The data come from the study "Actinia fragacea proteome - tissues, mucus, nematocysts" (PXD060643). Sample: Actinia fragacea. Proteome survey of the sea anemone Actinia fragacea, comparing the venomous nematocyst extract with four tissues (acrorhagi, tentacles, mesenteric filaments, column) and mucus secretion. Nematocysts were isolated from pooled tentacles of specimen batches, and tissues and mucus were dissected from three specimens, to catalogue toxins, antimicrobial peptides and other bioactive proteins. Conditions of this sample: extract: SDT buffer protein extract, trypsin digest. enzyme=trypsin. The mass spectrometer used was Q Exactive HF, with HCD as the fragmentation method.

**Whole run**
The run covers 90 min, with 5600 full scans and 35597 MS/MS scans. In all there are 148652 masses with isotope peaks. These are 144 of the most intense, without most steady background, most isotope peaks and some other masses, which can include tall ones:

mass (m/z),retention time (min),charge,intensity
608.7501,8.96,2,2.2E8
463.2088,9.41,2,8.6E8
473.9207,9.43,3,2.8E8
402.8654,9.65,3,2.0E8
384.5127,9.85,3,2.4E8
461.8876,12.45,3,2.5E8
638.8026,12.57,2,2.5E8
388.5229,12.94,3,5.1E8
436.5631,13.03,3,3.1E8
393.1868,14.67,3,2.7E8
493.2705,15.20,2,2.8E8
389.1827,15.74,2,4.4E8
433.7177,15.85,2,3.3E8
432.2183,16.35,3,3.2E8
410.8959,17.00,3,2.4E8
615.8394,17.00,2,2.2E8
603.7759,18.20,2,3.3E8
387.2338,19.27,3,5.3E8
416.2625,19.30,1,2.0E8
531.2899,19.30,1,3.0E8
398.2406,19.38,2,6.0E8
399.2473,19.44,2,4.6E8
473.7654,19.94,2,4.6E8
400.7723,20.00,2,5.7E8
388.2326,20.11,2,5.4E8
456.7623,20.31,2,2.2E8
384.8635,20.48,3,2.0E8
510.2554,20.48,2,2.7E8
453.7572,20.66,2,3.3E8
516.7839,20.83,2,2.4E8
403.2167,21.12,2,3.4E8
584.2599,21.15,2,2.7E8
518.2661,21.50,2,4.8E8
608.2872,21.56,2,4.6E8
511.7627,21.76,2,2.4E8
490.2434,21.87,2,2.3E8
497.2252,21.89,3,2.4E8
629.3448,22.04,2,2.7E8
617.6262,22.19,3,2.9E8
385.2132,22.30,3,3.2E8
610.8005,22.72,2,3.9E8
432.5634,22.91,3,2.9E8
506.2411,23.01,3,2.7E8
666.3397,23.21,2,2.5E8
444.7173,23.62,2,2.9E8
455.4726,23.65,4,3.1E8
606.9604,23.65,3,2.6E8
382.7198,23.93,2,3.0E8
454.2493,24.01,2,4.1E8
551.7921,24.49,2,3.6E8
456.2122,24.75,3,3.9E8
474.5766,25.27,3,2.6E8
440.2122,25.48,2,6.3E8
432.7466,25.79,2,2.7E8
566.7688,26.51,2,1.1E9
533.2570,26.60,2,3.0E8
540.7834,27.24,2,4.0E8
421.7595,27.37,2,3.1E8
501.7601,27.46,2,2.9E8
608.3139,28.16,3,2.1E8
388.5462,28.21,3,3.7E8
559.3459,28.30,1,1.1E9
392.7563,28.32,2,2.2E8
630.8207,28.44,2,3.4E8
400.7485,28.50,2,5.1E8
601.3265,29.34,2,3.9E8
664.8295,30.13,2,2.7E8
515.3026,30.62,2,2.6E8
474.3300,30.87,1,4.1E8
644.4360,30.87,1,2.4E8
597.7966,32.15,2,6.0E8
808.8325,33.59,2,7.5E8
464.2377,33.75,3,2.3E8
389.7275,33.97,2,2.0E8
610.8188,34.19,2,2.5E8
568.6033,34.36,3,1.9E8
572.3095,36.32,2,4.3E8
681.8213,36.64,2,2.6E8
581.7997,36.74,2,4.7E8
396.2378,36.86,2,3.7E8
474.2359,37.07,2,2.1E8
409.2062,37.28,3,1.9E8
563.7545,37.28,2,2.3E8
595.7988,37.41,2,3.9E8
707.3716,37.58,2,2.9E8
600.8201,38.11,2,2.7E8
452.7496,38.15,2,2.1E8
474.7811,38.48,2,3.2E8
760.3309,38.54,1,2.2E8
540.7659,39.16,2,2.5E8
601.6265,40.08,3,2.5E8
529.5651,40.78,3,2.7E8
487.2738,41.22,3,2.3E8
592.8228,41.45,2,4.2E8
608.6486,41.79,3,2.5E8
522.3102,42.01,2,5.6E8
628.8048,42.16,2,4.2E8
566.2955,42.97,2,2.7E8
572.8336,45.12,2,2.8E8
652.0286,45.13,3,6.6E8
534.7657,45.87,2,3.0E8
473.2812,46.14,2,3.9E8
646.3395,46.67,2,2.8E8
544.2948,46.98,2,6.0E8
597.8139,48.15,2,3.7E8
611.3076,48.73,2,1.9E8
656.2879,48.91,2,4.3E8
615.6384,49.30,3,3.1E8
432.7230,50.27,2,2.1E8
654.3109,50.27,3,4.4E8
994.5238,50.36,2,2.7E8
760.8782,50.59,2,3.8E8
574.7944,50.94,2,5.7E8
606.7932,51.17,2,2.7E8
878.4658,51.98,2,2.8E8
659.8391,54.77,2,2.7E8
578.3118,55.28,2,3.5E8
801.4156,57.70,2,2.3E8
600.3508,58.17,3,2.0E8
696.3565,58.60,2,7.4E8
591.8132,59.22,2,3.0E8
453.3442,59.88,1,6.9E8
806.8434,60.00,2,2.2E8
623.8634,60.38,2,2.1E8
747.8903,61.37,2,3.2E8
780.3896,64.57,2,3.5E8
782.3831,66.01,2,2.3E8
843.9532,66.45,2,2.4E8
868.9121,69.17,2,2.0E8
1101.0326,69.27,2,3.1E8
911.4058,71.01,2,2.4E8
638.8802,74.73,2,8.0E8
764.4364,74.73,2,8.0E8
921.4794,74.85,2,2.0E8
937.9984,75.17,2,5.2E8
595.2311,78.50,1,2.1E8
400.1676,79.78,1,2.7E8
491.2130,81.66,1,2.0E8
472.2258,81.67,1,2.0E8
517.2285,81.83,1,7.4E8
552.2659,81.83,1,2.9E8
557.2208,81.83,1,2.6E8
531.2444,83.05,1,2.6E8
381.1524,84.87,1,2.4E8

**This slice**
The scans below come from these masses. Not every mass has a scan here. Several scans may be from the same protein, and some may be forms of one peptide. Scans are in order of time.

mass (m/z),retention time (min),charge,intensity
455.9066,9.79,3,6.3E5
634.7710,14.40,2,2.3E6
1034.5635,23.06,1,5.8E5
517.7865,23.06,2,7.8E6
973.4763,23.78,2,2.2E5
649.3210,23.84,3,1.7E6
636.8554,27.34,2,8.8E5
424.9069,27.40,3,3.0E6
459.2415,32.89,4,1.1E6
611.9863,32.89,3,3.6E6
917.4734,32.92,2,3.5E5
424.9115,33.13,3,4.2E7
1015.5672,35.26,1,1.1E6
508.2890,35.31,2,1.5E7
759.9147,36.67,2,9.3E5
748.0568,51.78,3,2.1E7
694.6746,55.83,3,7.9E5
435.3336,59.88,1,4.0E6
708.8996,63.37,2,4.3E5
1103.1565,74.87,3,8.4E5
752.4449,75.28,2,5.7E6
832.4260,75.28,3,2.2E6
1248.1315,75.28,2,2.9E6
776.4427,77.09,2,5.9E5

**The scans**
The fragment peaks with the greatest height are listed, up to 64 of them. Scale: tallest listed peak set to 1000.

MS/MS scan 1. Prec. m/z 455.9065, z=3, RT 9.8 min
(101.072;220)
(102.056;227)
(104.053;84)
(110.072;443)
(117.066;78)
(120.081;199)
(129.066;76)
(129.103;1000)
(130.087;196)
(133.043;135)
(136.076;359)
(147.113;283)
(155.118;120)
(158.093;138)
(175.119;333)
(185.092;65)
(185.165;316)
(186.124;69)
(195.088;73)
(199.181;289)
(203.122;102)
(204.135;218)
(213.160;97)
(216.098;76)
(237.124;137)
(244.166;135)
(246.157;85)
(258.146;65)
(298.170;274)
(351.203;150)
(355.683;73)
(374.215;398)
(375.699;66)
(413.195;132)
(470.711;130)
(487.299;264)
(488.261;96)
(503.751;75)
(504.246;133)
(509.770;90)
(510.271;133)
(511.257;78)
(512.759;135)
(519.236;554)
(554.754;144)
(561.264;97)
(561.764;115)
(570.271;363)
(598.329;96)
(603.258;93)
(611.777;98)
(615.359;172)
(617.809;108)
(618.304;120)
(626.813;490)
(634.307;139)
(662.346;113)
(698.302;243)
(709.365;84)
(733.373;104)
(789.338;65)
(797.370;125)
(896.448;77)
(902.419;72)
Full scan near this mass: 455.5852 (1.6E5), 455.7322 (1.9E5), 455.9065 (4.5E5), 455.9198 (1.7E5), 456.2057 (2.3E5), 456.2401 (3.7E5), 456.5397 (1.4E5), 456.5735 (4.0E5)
Peak labels:
  129.10 y1-H2O
  626.81 y10++
  110.07 H immonium
  570.27 y9++
  199.18 a2
  147.11 y1
  101.07 Q immonium
  204.14 y2
  120.08 F immonium
  130.09 y1-NH3
  351.20 y3
  512.76 y8++
  504.25 y8-NH3++
  618.30 y10-NH3++
  561.76 y9-H2O++ isotope
  617.81 y10-H2O++
  561.26 y9-H2O++
  488.26 y4
  896.45 y7
  503.75 y8-H2O++
  186.12 y2-H2O
Possible peptides:
1. ILDQHRDHFGK (confidence 0.99)

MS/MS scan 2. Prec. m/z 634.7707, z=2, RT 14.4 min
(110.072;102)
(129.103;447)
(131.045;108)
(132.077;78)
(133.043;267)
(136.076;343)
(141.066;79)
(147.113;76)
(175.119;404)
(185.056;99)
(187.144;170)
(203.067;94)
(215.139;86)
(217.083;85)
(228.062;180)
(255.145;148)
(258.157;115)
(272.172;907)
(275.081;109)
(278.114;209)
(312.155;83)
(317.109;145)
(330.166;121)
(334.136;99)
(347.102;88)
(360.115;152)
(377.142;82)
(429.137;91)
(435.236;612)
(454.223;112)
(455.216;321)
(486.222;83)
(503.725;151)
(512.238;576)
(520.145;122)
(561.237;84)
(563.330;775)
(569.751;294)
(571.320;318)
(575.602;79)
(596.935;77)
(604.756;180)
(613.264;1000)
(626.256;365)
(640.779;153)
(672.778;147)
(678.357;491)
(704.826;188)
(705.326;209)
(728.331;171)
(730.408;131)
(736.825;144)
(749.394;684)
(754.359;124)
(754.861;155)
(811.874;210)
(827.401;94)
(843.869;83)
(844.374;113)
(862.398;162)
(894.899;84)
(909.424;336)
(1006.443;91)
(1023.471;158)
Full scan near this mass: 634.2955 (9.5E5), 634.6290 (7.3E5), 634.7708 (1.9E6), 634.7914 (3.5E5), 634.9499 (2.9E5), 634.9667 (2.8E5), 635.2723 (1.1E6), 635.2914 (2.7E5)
Peak labels:
  272.17 y2
  563.33 y4
  749.39 y6
  435.24 y3
  512.24 y8++
  678.36 y5
  175.12 y1
  626.26 prec-NH3++
  136.08 Y immonium
  909.42 y7
  455.22 y7++
  569.75 y9++
  133.04 C(cam) immonium
  228.06 b2-H2O
  1023.47 y8
  360.12 b3
  503.73 y8-NH3++
  255.15 y2-NH3
  520.15 b4
  275.08 int NC(+57.02)
  131.05 b1
  1006.44 y8-NH3
  347.10 int C(+57.02)AD
  561.24 y9-NH3++
Possible peptides:
1. (+43.01)-SDNC(+57.02)ADKYPR (confidence 0.90)

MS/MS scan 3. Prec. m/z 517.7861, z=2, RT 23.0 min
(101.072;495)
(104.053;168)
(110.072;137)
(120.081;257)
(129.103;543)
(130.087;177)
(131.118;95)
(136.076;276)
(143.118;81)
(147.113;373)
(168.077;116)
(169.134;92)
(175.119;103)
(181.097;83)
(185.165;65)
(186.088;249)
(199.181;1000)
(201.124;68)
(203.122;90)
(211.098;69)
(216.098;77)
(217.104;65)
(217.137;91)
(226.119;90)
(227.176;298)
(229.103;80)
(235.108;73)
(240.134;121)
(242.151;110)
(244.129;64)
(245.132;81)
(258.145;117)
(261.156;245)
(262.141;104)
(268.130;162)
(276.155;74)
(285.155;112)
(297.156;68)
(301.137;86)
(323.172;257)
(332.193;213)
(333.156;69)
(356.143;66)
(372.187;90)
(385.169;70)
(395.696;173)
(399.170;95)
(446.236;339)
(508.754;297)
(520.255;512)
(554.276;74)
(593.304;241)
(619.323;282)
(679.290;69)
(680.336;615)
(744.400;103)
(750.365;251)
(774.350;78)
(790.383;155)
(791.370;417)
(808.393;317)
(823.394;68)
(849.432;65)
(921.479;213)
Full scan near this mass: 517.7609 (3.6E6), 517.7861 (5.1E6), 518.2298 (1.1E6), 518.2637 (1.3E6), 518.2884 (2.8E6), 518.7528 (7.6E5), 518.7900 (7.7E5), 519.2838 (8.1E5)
Peak labels:
  199.18 a2
  680.34 y6
  129.10 y1-H2O
  101.07 Q immonium
  791.37 y7-NH3
  147.11 y1
  446.24 y4
  808.39 y7
  227.18 b2
  120.08 F immonium
  186.09 int GQ
  261.16 y2
  593.30 y5
  921.48 y8
  130.09 y1-NH3
  395.70 y7-H2O++
  790.38 y7-H2O
  242.15 int LQ
  372.19 y3-NH3
  216.10 int QS
  235.11 int SF
  333.16 int FGQ
  297.16 y5++
  244.13 y2-NH3
Possible peptides:
1. ILQSFGQNK (confidence 0.99)

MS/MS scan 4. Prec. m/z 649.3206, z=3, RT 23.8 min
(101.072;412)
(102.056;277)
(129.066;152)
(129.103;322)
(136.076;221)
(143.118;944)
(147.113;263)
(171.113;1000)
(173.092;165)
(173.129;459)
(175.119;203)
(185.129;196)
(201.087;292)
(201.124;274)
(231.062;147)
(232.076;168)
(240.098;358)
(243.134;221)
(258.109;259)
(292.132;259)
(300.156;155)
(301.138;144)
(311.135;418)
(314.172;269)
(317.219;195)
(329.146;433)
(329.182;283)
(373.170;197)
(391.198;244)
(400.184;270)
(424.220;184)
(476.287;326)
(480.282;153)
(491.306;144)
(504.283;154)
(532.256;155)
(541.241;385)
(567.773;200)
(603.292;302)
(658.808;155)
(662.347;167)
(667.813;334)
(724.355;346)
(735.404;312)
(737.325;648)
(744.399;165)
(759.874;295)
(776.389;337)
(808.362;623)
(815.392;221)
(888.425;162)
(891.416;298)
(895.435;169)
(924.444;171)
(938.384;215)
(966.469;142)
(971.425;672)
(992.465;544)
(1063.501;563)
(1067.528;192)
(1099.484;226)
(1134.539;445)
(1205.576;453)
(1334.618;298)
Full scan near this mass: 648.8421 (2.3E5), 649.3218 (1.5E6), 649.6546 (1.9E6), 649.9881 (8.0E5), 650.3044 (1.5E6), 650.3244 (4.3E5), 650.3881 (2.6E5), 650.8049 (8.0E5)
Peak labels:
  171.11 b2
  143.12 a2
  1063.50 y10
  992.47 y9
  1205.58 y12
  1134.54 y11
  329.15 int AEQ
  311.14 int AEQ-H2O
  101.07 Q immonium
  724.36 y14++
  776.39 y7
  667.81 y13++
  129.10 y1-H2O
  603.29 y12++
  1334.62 y13
  891.42 y8
  759.87 y15++
  102.06 E immonium
  400.18 int AEQA
  314.17 int ALE
  147.11 y1
  815.39 y16-NH3++
  567.77 y11++
  662.35 y6
  888.43 y17++
  300.16 b3
  532.26 y10++
  658.81 y13-H2O++
Possible peptides:
1. VAEQALEAAATDNSGNKEK (confidence 0.99)

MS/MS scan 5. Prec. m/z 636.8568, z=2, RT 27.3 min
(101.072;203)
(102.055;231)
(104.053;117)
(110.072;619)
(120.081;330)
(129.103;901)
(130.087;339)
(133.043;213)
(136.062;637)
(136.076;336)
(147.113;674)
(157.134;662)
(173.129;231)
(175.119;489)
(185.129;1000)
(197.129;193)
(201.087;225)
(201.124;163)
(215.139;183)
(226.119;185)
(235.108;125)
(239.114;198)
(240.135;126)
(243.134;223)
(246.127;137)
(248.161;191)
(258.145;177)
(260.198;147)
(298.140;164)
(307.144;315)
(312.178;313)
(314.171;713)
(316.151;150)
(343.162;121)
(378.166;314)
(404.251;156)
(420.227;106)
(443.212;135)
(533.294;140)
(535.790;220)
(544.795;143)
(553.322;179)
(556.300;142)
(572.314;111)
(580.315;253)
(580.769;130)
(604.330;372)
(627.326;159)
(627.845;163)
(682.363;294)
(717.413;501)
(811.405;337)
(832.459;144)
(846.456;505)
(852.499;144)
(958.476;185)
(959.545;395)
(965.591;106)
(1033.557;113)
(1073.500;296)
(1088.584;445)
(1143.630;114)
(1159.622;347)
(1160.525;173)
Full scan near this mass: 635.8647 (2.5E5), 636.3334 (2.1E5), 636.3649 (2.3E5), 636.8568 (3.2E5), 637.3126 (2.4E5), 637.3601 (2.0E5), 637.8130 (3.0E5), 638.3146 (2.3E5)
Peak labels:
  185.13 b2
  129.10 y1-H2O
  314.17 b3
  147.11 y1
  157.13 a2
  846.46 y7
  717.41 y6
  1088.58 y9
  959.55 y8
  604.33 y5
  1159.62 y10
  130.09 y1-NH3
  580.32 y10++
  102.06 E immonium
  201.09 int AE
  243.13 int EL
  535.79 y9-H2O++
  215.14 int EL-CO
  258.15 y2-H2O
  404.25 y3
  544.80 y9++
  556.30 b5
  533.29 y4
  443.21 int AELE
Possible peptides:
1. IAELELAEKEK (confidence 0.99)
Apparently also in the isolation window: LSDFEEQIHR, 2+, precursor 637.31. Ions: y1 175.12, b2 201.12, y2 312.18, b3 316.15, y4 553.32, y5 682.36, y6 811.41, y7 958.48, y8 1073.50

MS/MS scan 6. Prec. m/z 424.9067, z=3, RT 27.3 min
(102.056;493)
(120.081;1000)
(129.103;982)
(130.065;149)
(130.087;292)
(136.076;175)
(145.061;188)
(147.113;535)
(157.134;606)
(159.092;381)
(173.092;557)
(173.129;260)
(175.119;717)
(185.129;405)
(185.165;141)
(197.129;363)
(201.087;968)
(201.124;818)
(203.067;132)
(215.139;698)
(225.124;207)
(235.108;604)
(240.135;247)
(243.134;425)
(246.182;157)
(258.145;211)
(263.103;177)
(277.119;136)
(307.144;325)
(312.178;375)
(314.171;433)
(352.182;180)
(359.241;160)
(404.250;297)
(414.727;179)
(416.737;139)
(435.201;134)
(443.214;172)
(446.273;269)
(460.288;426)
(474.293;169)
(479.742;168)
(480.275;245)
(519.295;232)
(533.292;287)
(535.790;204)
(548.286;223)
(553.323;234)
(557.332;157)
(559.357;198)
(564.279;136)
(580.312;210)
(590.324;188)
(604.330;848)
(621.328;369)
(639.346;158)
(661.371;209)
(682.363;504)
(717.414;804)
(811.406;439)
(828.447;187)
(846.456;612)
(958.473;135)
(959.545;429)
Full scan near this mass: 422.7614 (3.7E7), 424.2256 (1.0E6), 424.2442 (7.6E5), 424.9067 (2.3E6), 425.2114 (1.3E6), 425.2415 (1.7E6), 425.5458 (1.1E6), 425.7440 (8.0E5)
The same neutral mass as scan 5, at another charge and at about the same time. The peaks in common include scan 5's y1, y3, y4, y5, y6, y7, y8 and y10++.
Peak labels:
  129.10 y1-H2O
  604.33 y5
  717.41 y6
  846.46 y7
  157.13 a2
  147.11 y1
  102.06 E immonium
  314.17 b3
  959.55 y8
  185.13 b2
  404.25 y3
  130.09 y1-NH3
  533.29 y4
  480.28 y8++
  258.15 y2-H2O
  580.31 y10++
  535.79 y9-H2O++
  828.45 y7-H2O
  414.73 y7-H2O++
  443.21 int AELE
Possible peptides:
1. IAELELAEKEK (confidence 0.99)
Apparently also in the isolation window: LSDFEEQIHR, 3+, precursor 425.21. Ions: y1 175.12, b2 201.12, y2 312.18, y4 553.32, y5 682.36, y6 811.41, y7 958.47

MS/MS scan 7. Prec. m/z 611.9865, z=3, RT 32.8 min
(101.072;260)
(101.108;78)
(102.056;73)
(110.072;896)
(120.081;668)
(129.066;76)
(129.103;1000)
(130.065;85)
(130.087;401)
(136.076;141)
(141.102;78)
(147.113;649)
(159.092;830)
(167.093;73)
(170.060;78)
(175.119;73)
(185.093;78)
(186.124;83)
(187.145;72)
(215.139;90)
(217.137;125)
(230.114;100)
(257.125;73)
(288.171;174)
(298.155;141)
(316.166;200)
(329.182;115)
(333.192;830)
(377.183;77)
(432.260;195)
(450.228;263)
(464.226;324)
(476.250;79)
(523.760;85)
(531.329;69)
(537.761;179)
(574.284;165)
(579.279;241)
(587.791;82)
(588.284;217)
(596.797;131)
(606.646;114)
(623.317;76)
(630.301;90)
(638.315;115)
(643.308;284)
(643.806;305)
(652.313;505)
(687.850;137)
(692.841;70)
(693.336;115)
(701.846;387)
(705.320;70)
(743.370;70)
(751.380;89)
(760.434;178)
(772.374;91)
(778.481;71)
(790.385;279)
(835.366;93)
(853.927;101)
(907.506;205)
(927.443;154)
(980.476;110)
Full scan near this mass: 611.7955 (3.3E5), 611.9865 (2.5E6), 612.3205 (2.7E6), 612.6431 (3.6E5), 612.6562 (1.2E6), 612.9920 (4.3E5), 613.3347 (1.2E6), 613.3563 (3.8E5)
Peak labels:
  129.10 y1-H2O
  110.07 H immonium
  333.19 y2
  159.09 W immonium
  120.08 F immonium
  147.11 y1
  652.31 b13++
  130.09 y1-NH3
  701.85 b14++
  464.23 b10++
  643.81 b13-NH3++
  643.31 b13-H2O++
  790.39 b9
  101.07 Q immonium
  579.28 b12-H2O++
  588.28 b12++
  907.51 y7
  316.17 y2-NH3
  432.26 y3
  537.76 b11++
  760.43 y6
  927.44 b10
  329.18 int TQV
  693.34 b14-NH3++
  230.11 int TQ
  772.37 b9-H2O
  751.38 b15++
  186.12 b2
  476.25 int FTQV
  101.11 a1
  377.18 int FTQ
  692.84 b14-H2O++
  531.33 y4
Possible peptides:
1. KGGFQGGTGHFTQVVWK (confidence 0.99)

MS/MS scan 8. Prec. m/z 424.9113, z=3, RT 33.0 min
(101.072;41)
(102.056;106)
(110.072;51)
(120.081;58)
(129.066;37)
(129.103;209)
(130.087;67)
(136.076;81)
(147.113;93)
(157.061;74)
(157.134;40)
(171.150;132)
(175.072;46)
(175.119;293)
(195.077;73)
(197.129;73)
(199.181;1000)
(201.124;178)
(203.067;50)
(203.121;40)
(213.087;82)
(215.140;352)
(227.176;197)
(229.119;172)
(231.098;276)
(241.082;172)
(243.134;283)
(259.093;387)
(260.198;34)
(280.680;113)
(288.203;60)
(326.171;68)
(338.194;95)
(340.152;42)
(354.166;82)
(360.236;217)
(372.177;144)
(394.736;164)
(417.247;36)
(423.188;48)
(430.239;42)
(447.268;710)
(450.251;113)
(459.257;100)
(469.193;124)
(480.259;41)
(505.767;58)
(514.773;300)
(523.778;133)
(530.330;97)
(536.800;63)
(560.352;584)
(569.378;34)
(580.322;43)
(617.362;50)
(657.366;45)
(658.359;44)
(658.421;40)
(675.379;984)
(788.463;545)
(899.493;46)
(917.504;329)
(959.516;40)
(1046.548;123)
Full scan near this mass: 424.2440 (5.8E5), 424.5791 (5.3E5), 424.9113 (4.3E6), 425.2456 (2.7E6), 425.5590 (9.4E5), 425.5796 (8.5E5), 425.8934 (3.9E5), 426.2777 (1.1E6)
Peak labels:
  199.18 a2
  788.46 y6
  917.50 y7
  514.77 y8-H2O++
  129.10 y1-H2O
  227.18 b2
  394.74 y6++
  372.18 int LEE
  523.78 y8++
  1046.55 y8
  450.25 y7-H2O++
  102.06 E immonium
  459.26 y7++
  147.11 y1
  354.17 int LEE-H2O
  130.09 y1-NH3
  899.49 y7-H2O
  580.32 y9++
  101.07 Q immonium
Possible peptides:
1. LLEEQE(+14.02)LTRK (confidence 0.50)
2. LLEEQELTR(+14.02)K (confidence 0.35)
3. other (confidence 0.15)

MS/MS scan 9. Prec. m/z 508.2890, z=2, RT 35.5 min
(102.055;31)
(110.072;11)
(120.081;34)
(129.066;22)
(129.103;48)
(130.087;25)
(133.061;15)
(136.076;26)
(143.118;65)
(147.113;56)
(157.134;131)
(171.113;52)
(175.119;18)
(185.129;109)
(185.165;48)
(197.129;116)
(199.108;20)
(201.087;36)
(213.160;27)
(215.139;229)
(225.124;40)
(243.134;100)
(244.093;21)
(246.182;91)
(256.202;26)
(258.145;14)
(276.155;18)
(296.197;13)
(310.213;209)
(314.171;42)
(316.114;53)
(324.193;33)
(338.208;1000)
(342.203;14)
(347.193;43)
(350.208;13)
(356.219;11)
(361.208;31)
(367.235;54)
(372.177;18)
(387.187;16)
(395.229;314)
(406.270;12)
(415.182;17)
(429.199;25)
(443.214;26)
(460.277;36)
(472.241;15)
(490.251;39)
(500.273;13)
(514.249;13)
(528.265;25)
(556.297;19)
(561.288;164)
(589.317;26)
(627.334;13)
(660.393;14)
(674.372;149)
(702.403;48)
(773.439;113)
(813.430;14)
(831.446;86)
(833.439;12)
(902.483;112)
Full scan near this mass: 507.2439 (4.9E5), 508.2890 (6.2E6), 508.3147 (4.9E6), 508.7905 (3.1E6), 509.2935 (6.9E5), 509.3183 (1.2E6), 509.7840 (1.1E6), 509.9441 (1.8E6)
Relative to scan 6, the neutral mass is about 257.13 Da lighter. Recurring here: scan 6's b2, b3 and y1. Shifted by that mass: that scan's y4 to 276.16 (y2 here), y5 to 347.19 (y3 here), y6 to 460.28 (y4 here), y7 to 589.32 (y5 here), y8 to 702.40 (y6 here).
Peak labels:
  157.13 a2
  902.48 y8
  185.13 b2
  831.45 y7
  147.11 y1
  702.40 y6
  129.10 y1-H2O
  347.19 y3
  314.17 b3
  460.28 y4
  102.06 E immonium
  589.32 y5
  130.09 y1-NH3
  556.30 b5
  276.16 y2
  813.43 y7-H2O
  258.15 y2-H2O
Possible peptides:
1. IAELELAEK (confidence 0.99)

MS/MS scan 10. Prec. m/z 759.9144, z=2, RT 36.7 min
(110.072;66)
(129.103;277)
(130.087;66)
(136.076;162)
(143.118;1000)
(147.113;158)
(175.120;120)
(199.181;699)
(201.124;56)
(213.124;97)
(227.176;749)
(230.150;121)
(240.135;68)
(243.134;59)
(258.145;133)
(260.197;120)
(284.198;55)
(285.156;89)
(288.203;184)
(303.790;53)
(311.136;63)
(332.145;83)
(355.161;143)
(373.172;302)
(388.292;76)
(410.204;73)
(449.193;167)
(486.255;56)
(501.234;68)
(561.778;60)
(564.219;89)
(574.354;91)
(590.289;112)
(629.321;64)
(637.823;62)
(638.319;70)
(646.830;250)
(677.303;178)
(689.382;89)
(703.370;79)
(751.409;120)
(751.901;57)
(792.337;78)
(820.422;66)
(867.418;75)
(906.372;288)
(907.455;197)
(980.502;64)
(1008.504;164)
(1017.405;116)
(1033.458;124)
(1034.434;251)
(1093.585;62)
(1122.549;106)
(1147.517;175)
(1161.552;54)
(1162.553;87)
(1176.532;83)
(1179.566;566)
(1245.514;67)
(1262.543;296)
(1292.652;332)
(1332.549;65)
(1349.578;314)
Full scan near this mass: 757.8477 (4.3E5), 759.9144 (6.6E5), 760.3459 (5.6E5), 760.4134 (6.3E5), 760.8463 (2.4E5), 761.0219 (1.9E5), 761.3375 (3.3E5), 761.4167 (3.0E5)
Peak labels:
  227.18 b2
  199.18 a2
  1179.57 y11
  1292.65 y12
  129.10 y1-H2O
  646.83 y12++
  907.46 y8
  1008.50 y9
  147.11 y1
  260.20 y2
  590.29 y11++
  1122.55 y10
  574.35 y5
  689.38 y6
  285.16 int IGN
  703.37 y13++
  388.29 y3
  638.32 y12-NH3++
  820.42 y7
  130.09 y1-NH3
  637.82 y12-H2O++
  561.78 y10++
  284.20 int LIG
  1161.55 y11-H2O
Possible peptides:
1. ILIGNTSMDADKIK (confidence 0.99)

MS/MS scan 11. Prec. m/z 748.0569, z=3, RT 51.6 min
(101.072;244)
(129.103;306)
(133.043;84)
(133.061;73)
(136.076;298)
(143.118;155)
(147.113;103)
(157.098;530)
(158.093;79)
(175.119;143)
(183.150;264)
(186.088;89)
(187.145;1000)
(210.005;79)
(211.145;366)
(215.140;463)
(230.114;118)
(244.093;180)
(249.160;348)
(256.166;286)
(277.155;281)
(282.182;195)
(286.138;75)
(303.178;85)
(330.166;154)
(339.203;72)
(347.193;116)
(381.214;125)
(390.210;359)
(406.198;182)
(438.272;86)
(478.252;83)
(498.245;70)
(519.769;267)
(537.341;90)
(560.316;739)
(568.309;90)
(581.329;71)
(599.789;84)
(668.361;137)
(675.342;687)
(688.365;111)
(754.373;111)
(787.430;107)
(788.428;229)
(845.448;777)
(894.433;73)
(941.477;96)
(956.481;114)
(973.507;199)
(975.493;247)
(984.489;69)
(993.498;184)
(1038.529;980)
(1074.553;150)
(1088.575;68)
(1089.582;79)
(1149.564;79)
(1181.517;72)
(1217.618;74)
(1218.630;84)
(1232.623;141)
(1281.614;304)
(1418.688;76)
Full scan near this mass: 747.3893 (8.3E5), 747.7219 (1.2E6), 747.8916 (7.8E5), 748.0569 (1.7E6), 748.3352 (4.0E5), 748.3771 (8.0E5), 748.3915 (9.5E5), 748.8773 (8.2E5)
Peak labels: no assignments
Possible peptides: unknown
Part of the spectrum fits: YLELGMVADQQVK, 2+, precursor 747.39. Ions: y1 147.11, b2 277.16, b3 406.20, y6 688.37, y7 787.43, y9 975.49, y10 1088.58, y11 1217.62

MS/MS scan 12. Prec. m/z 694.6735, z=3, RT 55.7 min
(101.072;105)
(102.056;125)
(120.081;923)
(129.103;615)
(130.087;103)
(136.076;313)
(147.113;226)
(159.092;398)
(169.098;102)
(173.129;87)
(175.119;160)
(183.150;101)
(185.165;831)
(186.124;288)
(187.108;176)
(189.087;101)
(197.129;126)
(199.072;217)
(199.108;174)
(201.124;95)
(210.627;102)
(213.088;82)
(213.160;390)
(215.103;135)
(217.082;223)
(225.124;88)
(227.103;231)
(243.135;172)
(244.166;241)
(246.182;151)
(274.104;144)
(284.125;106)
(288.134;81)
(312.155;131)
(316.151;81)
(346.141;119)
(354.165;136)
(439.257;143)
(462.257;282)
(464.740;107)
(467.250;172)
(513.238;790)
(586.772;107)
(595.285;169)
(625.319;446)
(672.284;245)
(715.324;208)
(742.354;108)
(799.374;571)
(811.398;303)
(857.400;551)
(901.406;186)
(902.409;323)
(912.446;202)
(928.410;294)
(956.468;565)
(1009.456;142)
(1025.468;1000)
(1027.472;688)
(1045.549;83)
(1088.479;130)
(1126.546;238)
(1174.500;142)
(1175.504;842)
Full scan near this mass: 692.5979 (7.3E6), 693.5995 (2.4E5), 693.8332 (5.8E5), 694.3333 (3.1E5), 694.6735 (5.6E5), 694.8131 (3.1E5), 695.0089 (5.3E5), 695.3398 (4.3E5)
Peak labels:
  1027.47 y8
  129.10 y1-H2O
  956.47 b10
  857.40 b9
  625.32 y5
  159.09 W immonium
  136.08 Y immonium
  811.40 y6
  186.12 b2
  462.26 y4
  1126.55 y9
  147.11 y1
  912.45 y7
  246.18 y2
  1009.46 y8-H2O
  312.16 int PDV
  102.06 E immonium
  130.09 y1-NH3
  169.10 b2-NH3
  316.15 int DVT
Possible peptides:
1. GKPDVTGSDVVDTWYSEVK (confidence 0.99)

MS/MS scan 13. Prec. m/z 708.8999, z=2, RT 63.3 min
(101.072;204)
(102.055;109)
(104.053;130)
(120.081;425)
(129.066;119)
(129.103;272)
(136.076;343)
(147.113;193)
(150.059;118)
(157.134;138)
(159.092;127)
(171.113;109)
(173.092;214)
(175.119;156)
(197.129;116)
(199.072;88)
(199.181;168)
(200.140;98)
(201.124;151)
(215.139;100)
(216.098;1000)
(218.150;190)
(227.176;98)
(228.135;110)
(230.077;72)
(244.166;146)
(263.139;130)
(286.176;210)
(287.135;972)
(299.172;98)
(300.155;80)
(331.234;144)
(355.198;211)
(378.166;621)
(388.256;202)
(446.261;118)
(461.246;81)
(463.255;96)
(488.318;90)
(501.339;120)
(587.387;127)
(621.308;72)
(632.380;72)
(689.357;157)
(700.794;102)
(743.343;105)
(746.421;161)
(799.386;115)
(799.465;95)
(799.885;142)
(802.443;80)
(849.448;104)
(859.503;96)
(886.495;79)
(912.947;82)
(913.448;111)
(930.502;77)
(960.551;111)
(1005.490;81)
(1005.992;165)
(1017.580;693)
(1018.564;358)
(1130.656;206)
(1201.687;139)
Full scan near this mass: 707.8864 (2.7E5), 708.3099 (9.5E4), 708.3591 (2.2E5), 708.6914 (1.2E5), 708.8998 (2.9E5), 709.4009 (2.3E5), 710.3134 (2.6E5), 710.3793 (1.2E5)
Peak labels:
  216.10 b2
  287.14 b3
  1017.58 y10
  129.10 y1-H2O
  1130.66 y11
  388.26 y4
  147.11 y1
  218.15 y2
  746.42 y7
  201.12 y2-NH3
  331.23 y3
  1201.69 y12
  104.05 M immonium
  501.34 y5
  960.55 y9
  200.14 y2-H2O
  299.17 int NAI
  859.50 y8
  199.07 b2-NH3
  632.38 y6
Possible peptides:
1. TNAIGTLNMLGLAK (confidence 0.99)

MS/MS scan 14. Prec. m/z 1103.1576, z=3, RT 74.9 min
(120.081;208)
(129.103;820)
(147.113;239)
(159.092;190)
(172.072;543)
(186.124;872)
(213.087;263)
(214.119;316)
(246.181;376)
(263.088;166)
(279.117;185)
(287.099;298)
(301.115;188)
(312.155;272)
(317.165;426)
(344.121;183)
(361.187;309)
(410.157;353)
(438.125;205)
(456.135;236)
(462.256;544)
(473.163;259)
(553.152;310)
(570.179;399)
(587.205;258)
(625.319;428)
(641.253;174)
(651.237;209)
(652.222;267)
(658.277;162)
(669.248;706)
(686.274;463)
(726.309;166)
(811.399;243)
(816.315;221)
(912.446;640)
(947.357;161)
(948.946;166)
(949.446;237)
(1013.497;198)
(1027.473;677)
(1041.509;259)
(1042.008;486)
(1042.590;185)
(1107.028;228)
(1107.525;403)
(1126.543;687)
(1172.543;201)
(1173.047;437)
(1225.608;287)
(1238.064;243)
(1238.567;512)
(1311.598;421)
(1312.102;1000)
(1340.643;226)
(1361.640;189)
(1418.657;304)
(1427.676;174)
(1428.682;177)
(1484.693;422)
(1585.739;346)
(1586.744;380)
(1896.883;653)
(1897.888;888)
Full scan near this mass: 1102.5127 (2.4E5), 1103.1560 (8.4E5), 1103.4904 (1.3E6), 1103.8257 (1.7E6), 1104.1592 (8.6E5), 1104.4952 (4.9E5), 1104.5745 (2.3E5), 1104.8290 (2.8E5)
Relative to scan 12, this peptide measures about 1225.45 Da heavier. The peaks in common include scan 12's y1, y2, y4, y5, y6, y7, y8 and y9.
Peak labels:
  1312.10 y23++ isotope
  1897.89 y17 isotope
  186.12 int GK
  129.10 y1-H2O
  669.25 b7-NH3
  1126.54 y9
  1027.47 y8
  1896.88 y17
  912.45 y7
  462.26 y4
  172.07 b2
  1238.57 y22++ isotope
  1042.01 y19++ isotope
  686.27 b7
  1173.05 y21++ isotope
  625.32 y5
  317.17 int MGK
  1484.69 y13
  1311.60 y23++
  1107.53 y20++ isotope
  570.18 b6-NH3
  1586.74 y14 isotope
  246.18 y2
  410.16 int FMM
  1585.74 y14
  214.12 int NV
  361.19 int NVF
  287.10 b3
  1225.61 y10
  312.16 int PDV
  213.09 int PD
  1041.51 y19++
  473.16 b5
  587.21 b6
  811.40 y6
  1238.06 y22++
  147.11 y1
  949.45 y17++ isotope
  456.14 b5-NH3
  1107.03 y20++
  1340.64 y11
  816.32 b8-NH3
  120.08 F immonium
  1172.54 y21++
  159.09 W immonium
  301.12 int GEN
  279.12 int FM
  344.12 b4
  1428.68 y12 isotope
  1427.68 y12
  948.95 y17++
  263.09 int MM
  658.28 a7
  947.36 b9-NH3
Possible peptides:
1. NGDGENVFMMMGKPDVTGSDVVDTWYSEVK (confidence 0.99)

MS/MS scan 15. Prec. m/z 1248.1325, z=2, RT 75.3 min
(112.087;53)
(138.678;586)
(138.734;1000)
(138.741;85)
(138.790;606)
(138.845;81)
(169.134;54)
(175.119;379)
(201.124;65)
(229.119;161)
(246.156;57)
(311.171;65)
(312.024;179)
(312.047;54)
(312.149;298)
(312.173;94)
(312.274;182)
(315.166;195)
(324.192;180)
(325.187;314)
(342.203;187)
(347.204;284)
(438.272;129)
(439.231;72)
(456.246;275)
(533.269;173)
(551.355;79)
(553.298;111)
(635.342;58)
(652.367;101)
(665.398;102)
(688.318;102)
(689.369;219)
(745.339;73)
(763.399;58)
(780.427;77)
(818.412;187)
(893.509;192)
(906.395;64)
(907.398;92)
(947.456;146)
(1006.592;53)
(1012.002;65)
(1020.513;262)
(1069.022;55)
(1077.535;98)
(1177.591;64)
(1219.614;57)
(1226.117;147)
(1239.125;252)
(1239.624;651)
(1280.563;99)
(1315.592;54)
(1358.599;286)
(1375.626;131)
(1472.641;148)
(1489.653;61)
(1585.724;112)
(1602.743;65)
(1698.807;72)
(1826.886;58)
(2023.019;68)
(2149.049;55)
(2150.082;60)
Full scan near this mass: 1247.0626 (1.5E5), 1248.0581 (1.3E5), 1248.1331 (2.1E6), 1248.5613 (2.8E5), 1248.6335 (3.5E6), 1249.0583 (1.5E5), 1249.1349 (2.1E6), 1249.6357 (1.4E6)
Peak labels:
  1239.62 prec-NH3++
  175.12 y1
  325.19 int LNP
  1358.60 y12-NH3
  347.20 y3
  456.25 b4
  1020.51 y18++
  1239.13 prec-H2O++
  689.37 y6
  315.17 int SLN
  893.51 b8
  818.41 y7
  342.20 b3
  324.19 b3-H2O
  533.27 y5
  229.12 b2
  1472.64 y13-NH3
  947.46 y8
  1375.63 y12
  438.27 int PVQI
  1585.72 y14-NH3
  553.30 b5
  665.40 int PVQILN
  688.32 y12++
  652.37 b6
  1077.54 y19++
  551.36 int PVQIL
  780.43 b7
  745.34 y13++
  439.23 int NPVQ
  1698.81 y15-NH3
  1602.74 y14
  201.12 a2
  1012.00 y18-NH3++
  311.17 int NPV
  1177.59 y21++
  763.40 b7-NH3
  1826.89 y16-NH3
  635.34 b6-NH3
  246.16 y2
  1069.02 y19-NH3++
  2149.05 b19
  112.09 R-NH3 immonium
  1006.59 b9
Possible peptides:
1. (+42.01)-VSLNPVQILNPMAEEERGETAR (confidence 0.99)

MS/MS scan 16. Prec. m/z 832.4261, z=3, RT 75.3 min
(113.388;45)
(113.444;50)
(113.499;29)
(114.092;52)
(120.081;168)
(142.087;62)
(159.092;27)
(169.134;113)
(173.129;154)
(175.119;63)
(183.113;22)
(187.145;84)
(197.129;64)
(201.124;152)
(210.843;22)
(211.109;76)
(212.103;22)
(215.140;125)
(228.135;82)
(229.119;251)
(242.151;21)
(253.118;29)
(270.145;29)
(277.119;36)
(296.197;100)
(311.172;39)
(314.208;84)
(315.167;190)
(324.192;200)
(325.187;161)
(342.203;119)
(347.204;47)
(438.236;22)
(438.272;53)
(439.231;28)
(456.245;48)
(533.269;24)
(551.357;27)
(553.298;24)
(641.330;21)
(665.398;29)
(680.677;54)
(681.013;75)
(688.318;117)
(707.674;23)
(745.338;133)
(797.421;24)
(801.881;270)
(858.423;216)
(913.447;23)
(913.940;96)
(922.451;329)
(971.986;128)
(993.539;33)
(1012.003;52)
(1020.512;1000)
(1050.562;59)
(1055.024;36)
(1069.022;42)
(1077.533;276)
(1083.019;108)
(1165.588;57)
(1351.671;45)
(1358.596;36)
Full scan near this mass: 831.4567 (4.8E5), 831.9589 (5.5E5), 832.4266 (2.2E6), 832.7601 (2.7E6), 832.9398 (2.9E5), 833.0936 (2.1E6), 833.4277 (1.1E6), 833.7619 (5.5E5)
Same neutral mass as scan 15, at another charge and at about the same time. Recurring here: that scan's b5, y1, y3, y5, y12++, y13++, y18++ and y19++.
Peak labels:
  1020.51 y18++
  922.45 y16++
  1077.53 y19++
  801.88 y14++
  229.12 b2
  858.42 y15++
  324.19 b3-H2O
  315.17 int SLN
  325.19 int LNP
  201.12 a2
  745.34 y13++
  971.99 y17++
  342.20 b3
  688.32 y12++
  169.13 int PV-CO
  913.94 y16-NH3++
  314.21 a3
  228.14 int LN
  211.11 b2-H2O
  197.13 int PV
  175.12 y1
  142.09 b1
  438.27 int PVQI
  114.09 a1
  1012.00 y18-NH3++
  456.25 b4
  347.20 y3
  1069.02 y19-NH3++
  311.17 int NPV
  1358.60 y12-NH3
  665.40 int PVQILN
  439.23 int NPVQ
  551.36 int PVQIL
  533.27 y5
  553.30 b5
  913.45 y16-H2O++
  438.24 b4-H2O
  212.10 int NP
  242.15 int QI
Possible peptides:
1. (+42.01)-VSLNPVQILNPMAEEERGETAR (confidence 0.99)

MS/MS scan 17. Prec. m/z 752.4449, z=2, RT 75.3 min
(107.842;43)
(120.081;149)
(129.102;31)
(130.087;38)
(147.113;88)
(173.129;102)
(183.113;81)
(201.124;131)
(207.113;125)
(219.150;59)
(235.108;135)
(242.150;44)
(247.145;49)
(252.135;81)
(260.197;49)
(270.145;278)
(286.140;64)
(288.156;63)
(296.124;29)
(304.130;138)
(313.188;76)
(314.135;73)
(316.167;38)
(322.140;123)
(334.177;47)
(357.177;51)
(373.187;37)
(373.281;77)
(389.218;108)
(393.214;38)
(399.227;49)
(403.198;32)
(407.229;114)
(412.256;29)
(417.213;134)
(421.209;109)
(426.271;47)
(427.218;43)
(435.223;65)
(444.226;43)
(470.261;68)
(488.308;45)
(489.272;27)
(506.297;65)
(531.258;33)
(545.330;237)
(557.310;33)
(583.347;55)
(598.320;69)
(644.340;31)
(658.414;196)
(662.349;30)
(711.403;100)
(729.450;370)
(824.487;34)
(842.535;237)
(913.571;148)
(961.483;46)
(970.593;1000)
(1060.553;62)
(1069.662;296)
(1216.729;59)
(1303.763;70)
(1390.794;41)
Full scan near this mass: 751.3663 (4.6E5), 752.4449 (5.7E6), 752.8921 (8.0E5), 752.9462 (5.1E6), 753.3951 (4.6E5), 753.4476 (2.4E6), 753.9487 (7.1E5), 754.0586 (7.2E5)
Peak labels:
  970.59 y10
  729.45 y7
  1069.66 y11
  270.15 b3-H2O
  545.33 y5
  842.54 y8
  658.41 y6
  120.08 F immonium
  913.57 y9
  304.13 int SSF-H2O
  235.11 int SF
  417.21 b4-H2O
  201.12 b2
  207.11 int SF-CO
  322.14 int SSF
  407.23 a4
  421.21 int SSFV
  173.13 a2
  147.11 y1
  183.11 b2-H2O
  373.28 y3
  313.19 int GAIA
  1303.76 y13
  435.22 b4
  286.14 int IGD
  288.16 b3
  219.15 int FV-CO
  1216.73 y12
  357.18 int AIGD
  399.23 int IGDL
  247.15 int FV
  260.20 y2
  334.18 int SFV
  488.31 y4
  242.15 int GAI
  1390.79 y14
  130.09 y1-NH3
  316.17 int SFV-H2O
  644.34 b7-H2O
  129.10 y1-H2O
  662.35 b7
Possible peptides:
1. LSSFVGAIAIGDLIK (confidence 0.99)

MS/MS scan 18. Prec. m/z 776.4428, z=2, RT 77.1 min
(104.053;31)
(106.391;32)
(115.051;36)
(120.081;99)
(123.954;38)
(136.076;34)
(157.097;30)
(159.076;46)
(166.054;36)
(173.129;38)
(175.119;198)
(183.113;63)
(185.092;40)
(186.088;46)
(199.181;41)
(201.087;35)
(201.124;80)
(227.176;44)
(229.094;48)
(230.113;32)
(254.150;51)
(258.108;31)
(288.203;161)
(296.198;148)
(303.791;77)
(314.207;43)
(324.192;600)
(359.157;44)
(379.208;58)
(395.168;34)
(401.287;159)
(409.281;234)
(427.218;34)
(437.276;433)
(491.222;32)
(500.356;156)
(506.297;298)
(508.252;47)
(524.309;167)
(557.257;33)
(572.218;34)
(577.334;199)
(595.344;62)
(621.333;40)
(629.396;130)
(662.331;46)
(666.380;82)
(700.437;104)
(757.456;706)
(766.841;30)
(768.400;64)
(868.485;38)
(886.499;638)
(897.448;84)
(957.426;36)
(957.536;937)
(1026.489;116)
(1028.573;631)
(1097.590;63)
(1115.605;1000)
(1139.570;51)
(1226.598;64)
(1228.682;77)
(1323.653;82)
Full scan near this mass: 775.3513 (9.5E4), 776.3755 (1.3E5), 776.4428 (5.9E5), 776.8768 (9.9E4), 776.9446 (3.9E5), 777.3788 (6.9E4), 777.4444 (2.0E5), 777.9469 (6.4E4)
Peak labels:
  1115.61 y11
  957.54 y9
  757.46 y7
  886.50 y8
  1028.57 y10
  324.19 b3
  437.28 b4
  506.30 b5-H2O
  409.28 a4
  577.33 b6-H2O
  175.12 y1
  524.31 b5
  288.20 y2
  401.29 y3
  500.36 y4
  296.20 a3
  629.40 y5
  700.44 y6
  666.38 b7
  201.12 int LS
  1228.68 y12
  1097.59 y11-H2O
  183.11 a2
  595.34 b6
  159.08 int SA
  227.18 int LL
  359.16 int SAAE
  314.21 int LLS
  199.18 int LL-CO
  868.49 y8-H2O
  173.13 int LS-CO
  201.09 int AE
  230.11 int SAA
  258.11 int AEG
Possible peptides:
1. (-17.03)-QVLLSAAEGAEVILR (confidence 0.99)

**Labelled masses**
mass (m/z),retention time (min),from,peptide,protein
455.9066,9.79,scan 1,ILDQHRDHFGK,T-complex protein 1 subunit beta (A0A6P8HHW9)
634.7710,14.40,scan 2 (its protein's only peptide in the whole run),(+43.01)-SDNC(+57.02)ADKYPR,Uncharacterized protein LOC116306328 (A0A6P8IYH9) (rests on one peptide)
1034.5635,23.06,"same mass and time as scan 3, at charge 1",ILQSFGQNK,T-complex protein 1 subunit beta (A0A6P8HHW9)
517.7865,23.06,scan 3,ILQSFGQNK,T-complex protein 1 subunit beta (A0A6P8HHW9)
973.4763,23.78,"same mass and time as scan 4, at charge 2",VAEQALEAAATDNSGNKEK,T-complex protein 1 subunit beta (A0A6P8HHW9)
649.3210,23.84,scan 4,VAEQALEAAATDNSGNKEK,T-complex protein 1 subunit beta (A0A6P8HHW9)
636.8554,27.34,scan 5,IAELELAEKEK,T-complex protein 1 subunit beta (A0A6P8HHW9)
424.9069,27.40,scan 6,IAELELAEKEK,T-complex protein 1 subunit beta (A0A6P8HHW9)
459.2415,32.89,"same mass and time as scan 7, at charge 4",KGGFQGGTGHFTQVVWK,Golgi-associated plant pathogenesis-related protein 1-like (A0A6P8H1R0)
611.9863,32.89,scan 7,KGGFQGGTGHFTQVVWK,Golgi-associated plant pathogenesis-related protein 1-like (A0A6P8H1R0)
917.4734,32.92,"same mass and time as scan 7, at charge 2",KGGFQGGTGHFTQVVWK,Golgi-associated plant pathogenesis-related protein 1-like (A0A6P8H1R0)
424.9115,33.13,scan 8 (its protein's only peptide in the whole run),LLEEQE(+14.02)LTRK (site uncertain),Sarcolemmal membrane-associated protein-like (A0A6P8J0T3) (rests on one peptide)
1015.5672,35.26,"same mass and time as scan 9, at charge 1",IAELELAEK,T-complex protein 1 subunit beta (A0A6P8HHW9)
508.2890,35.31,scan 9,IAELELAEK,T-complex protein 1 subunit beta (A0A6P8HHW9)
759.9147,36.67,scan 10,ILIGNTSMDADKIK,T-complex protein 1 subunit beta (A0A6P8HHW9)
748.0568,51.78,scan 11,unlabelled,-
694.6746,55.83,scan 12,GKPDVTGSDVVDTWYSEVK,Golgi-associated plant pathogenesis-related protein 1-like (A0A6P8H1R0)
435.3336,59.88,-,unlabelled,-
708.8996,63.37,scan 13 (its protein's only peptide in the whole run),TNAIGTLNMLGLAK,UDP-glucuronic acid decarboxylase 1 (A0A6P8H8N0) (rests on one peptide)
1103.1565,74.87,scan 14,NGDGENVFMMMGKPDVTGSDVVDTWYSEVK,Golgi-associated plant pathogenesis-related protein 1-like (A0A6P8H1R0)
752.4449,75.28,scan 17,LSSFVGAIAIGDLIK,T-complex protein 1 subunit beta (A0A6P8HHW9)
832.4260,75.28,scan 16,(+42.01)-VSLNPVQILNPMAEEERGETAR,T-complex protein 1 subunit beta (A0A6P8HHW9)
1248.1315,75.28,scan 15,(+42.01)-VSLNPVQILNPMAEEERGETAR,T-complex protein 1 subunit beta (A0A6P8HHW9)
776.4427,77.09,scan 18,(-17.03)-QVLLSAAEGAEVILR,T-complex protein 1 subunit beta (A0A6P8HHW9)

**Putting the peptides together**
- Scans 1, 3, 4, 5, 6, 9, 10, 15, 16, 17 and 18: 9 peptides of T-complex protein 1 subunit beta (LOC116289398, A0A6P8HHW9, Actinia tenebrosa). These scans cover residues 2-38, 49-57, 134-152, 169-179, 235-248, 262-272 and 500-514 of its 534 residues.
- Scans 7, 12 and 14: 3 peptides of Golgi-associated plant pathogenesis-related protein 1-like (LOC116287103, A0A6P8H1R0, Actinia tenebrosa). These scans cover residues 56-85 and 91-107 of its 147 residues.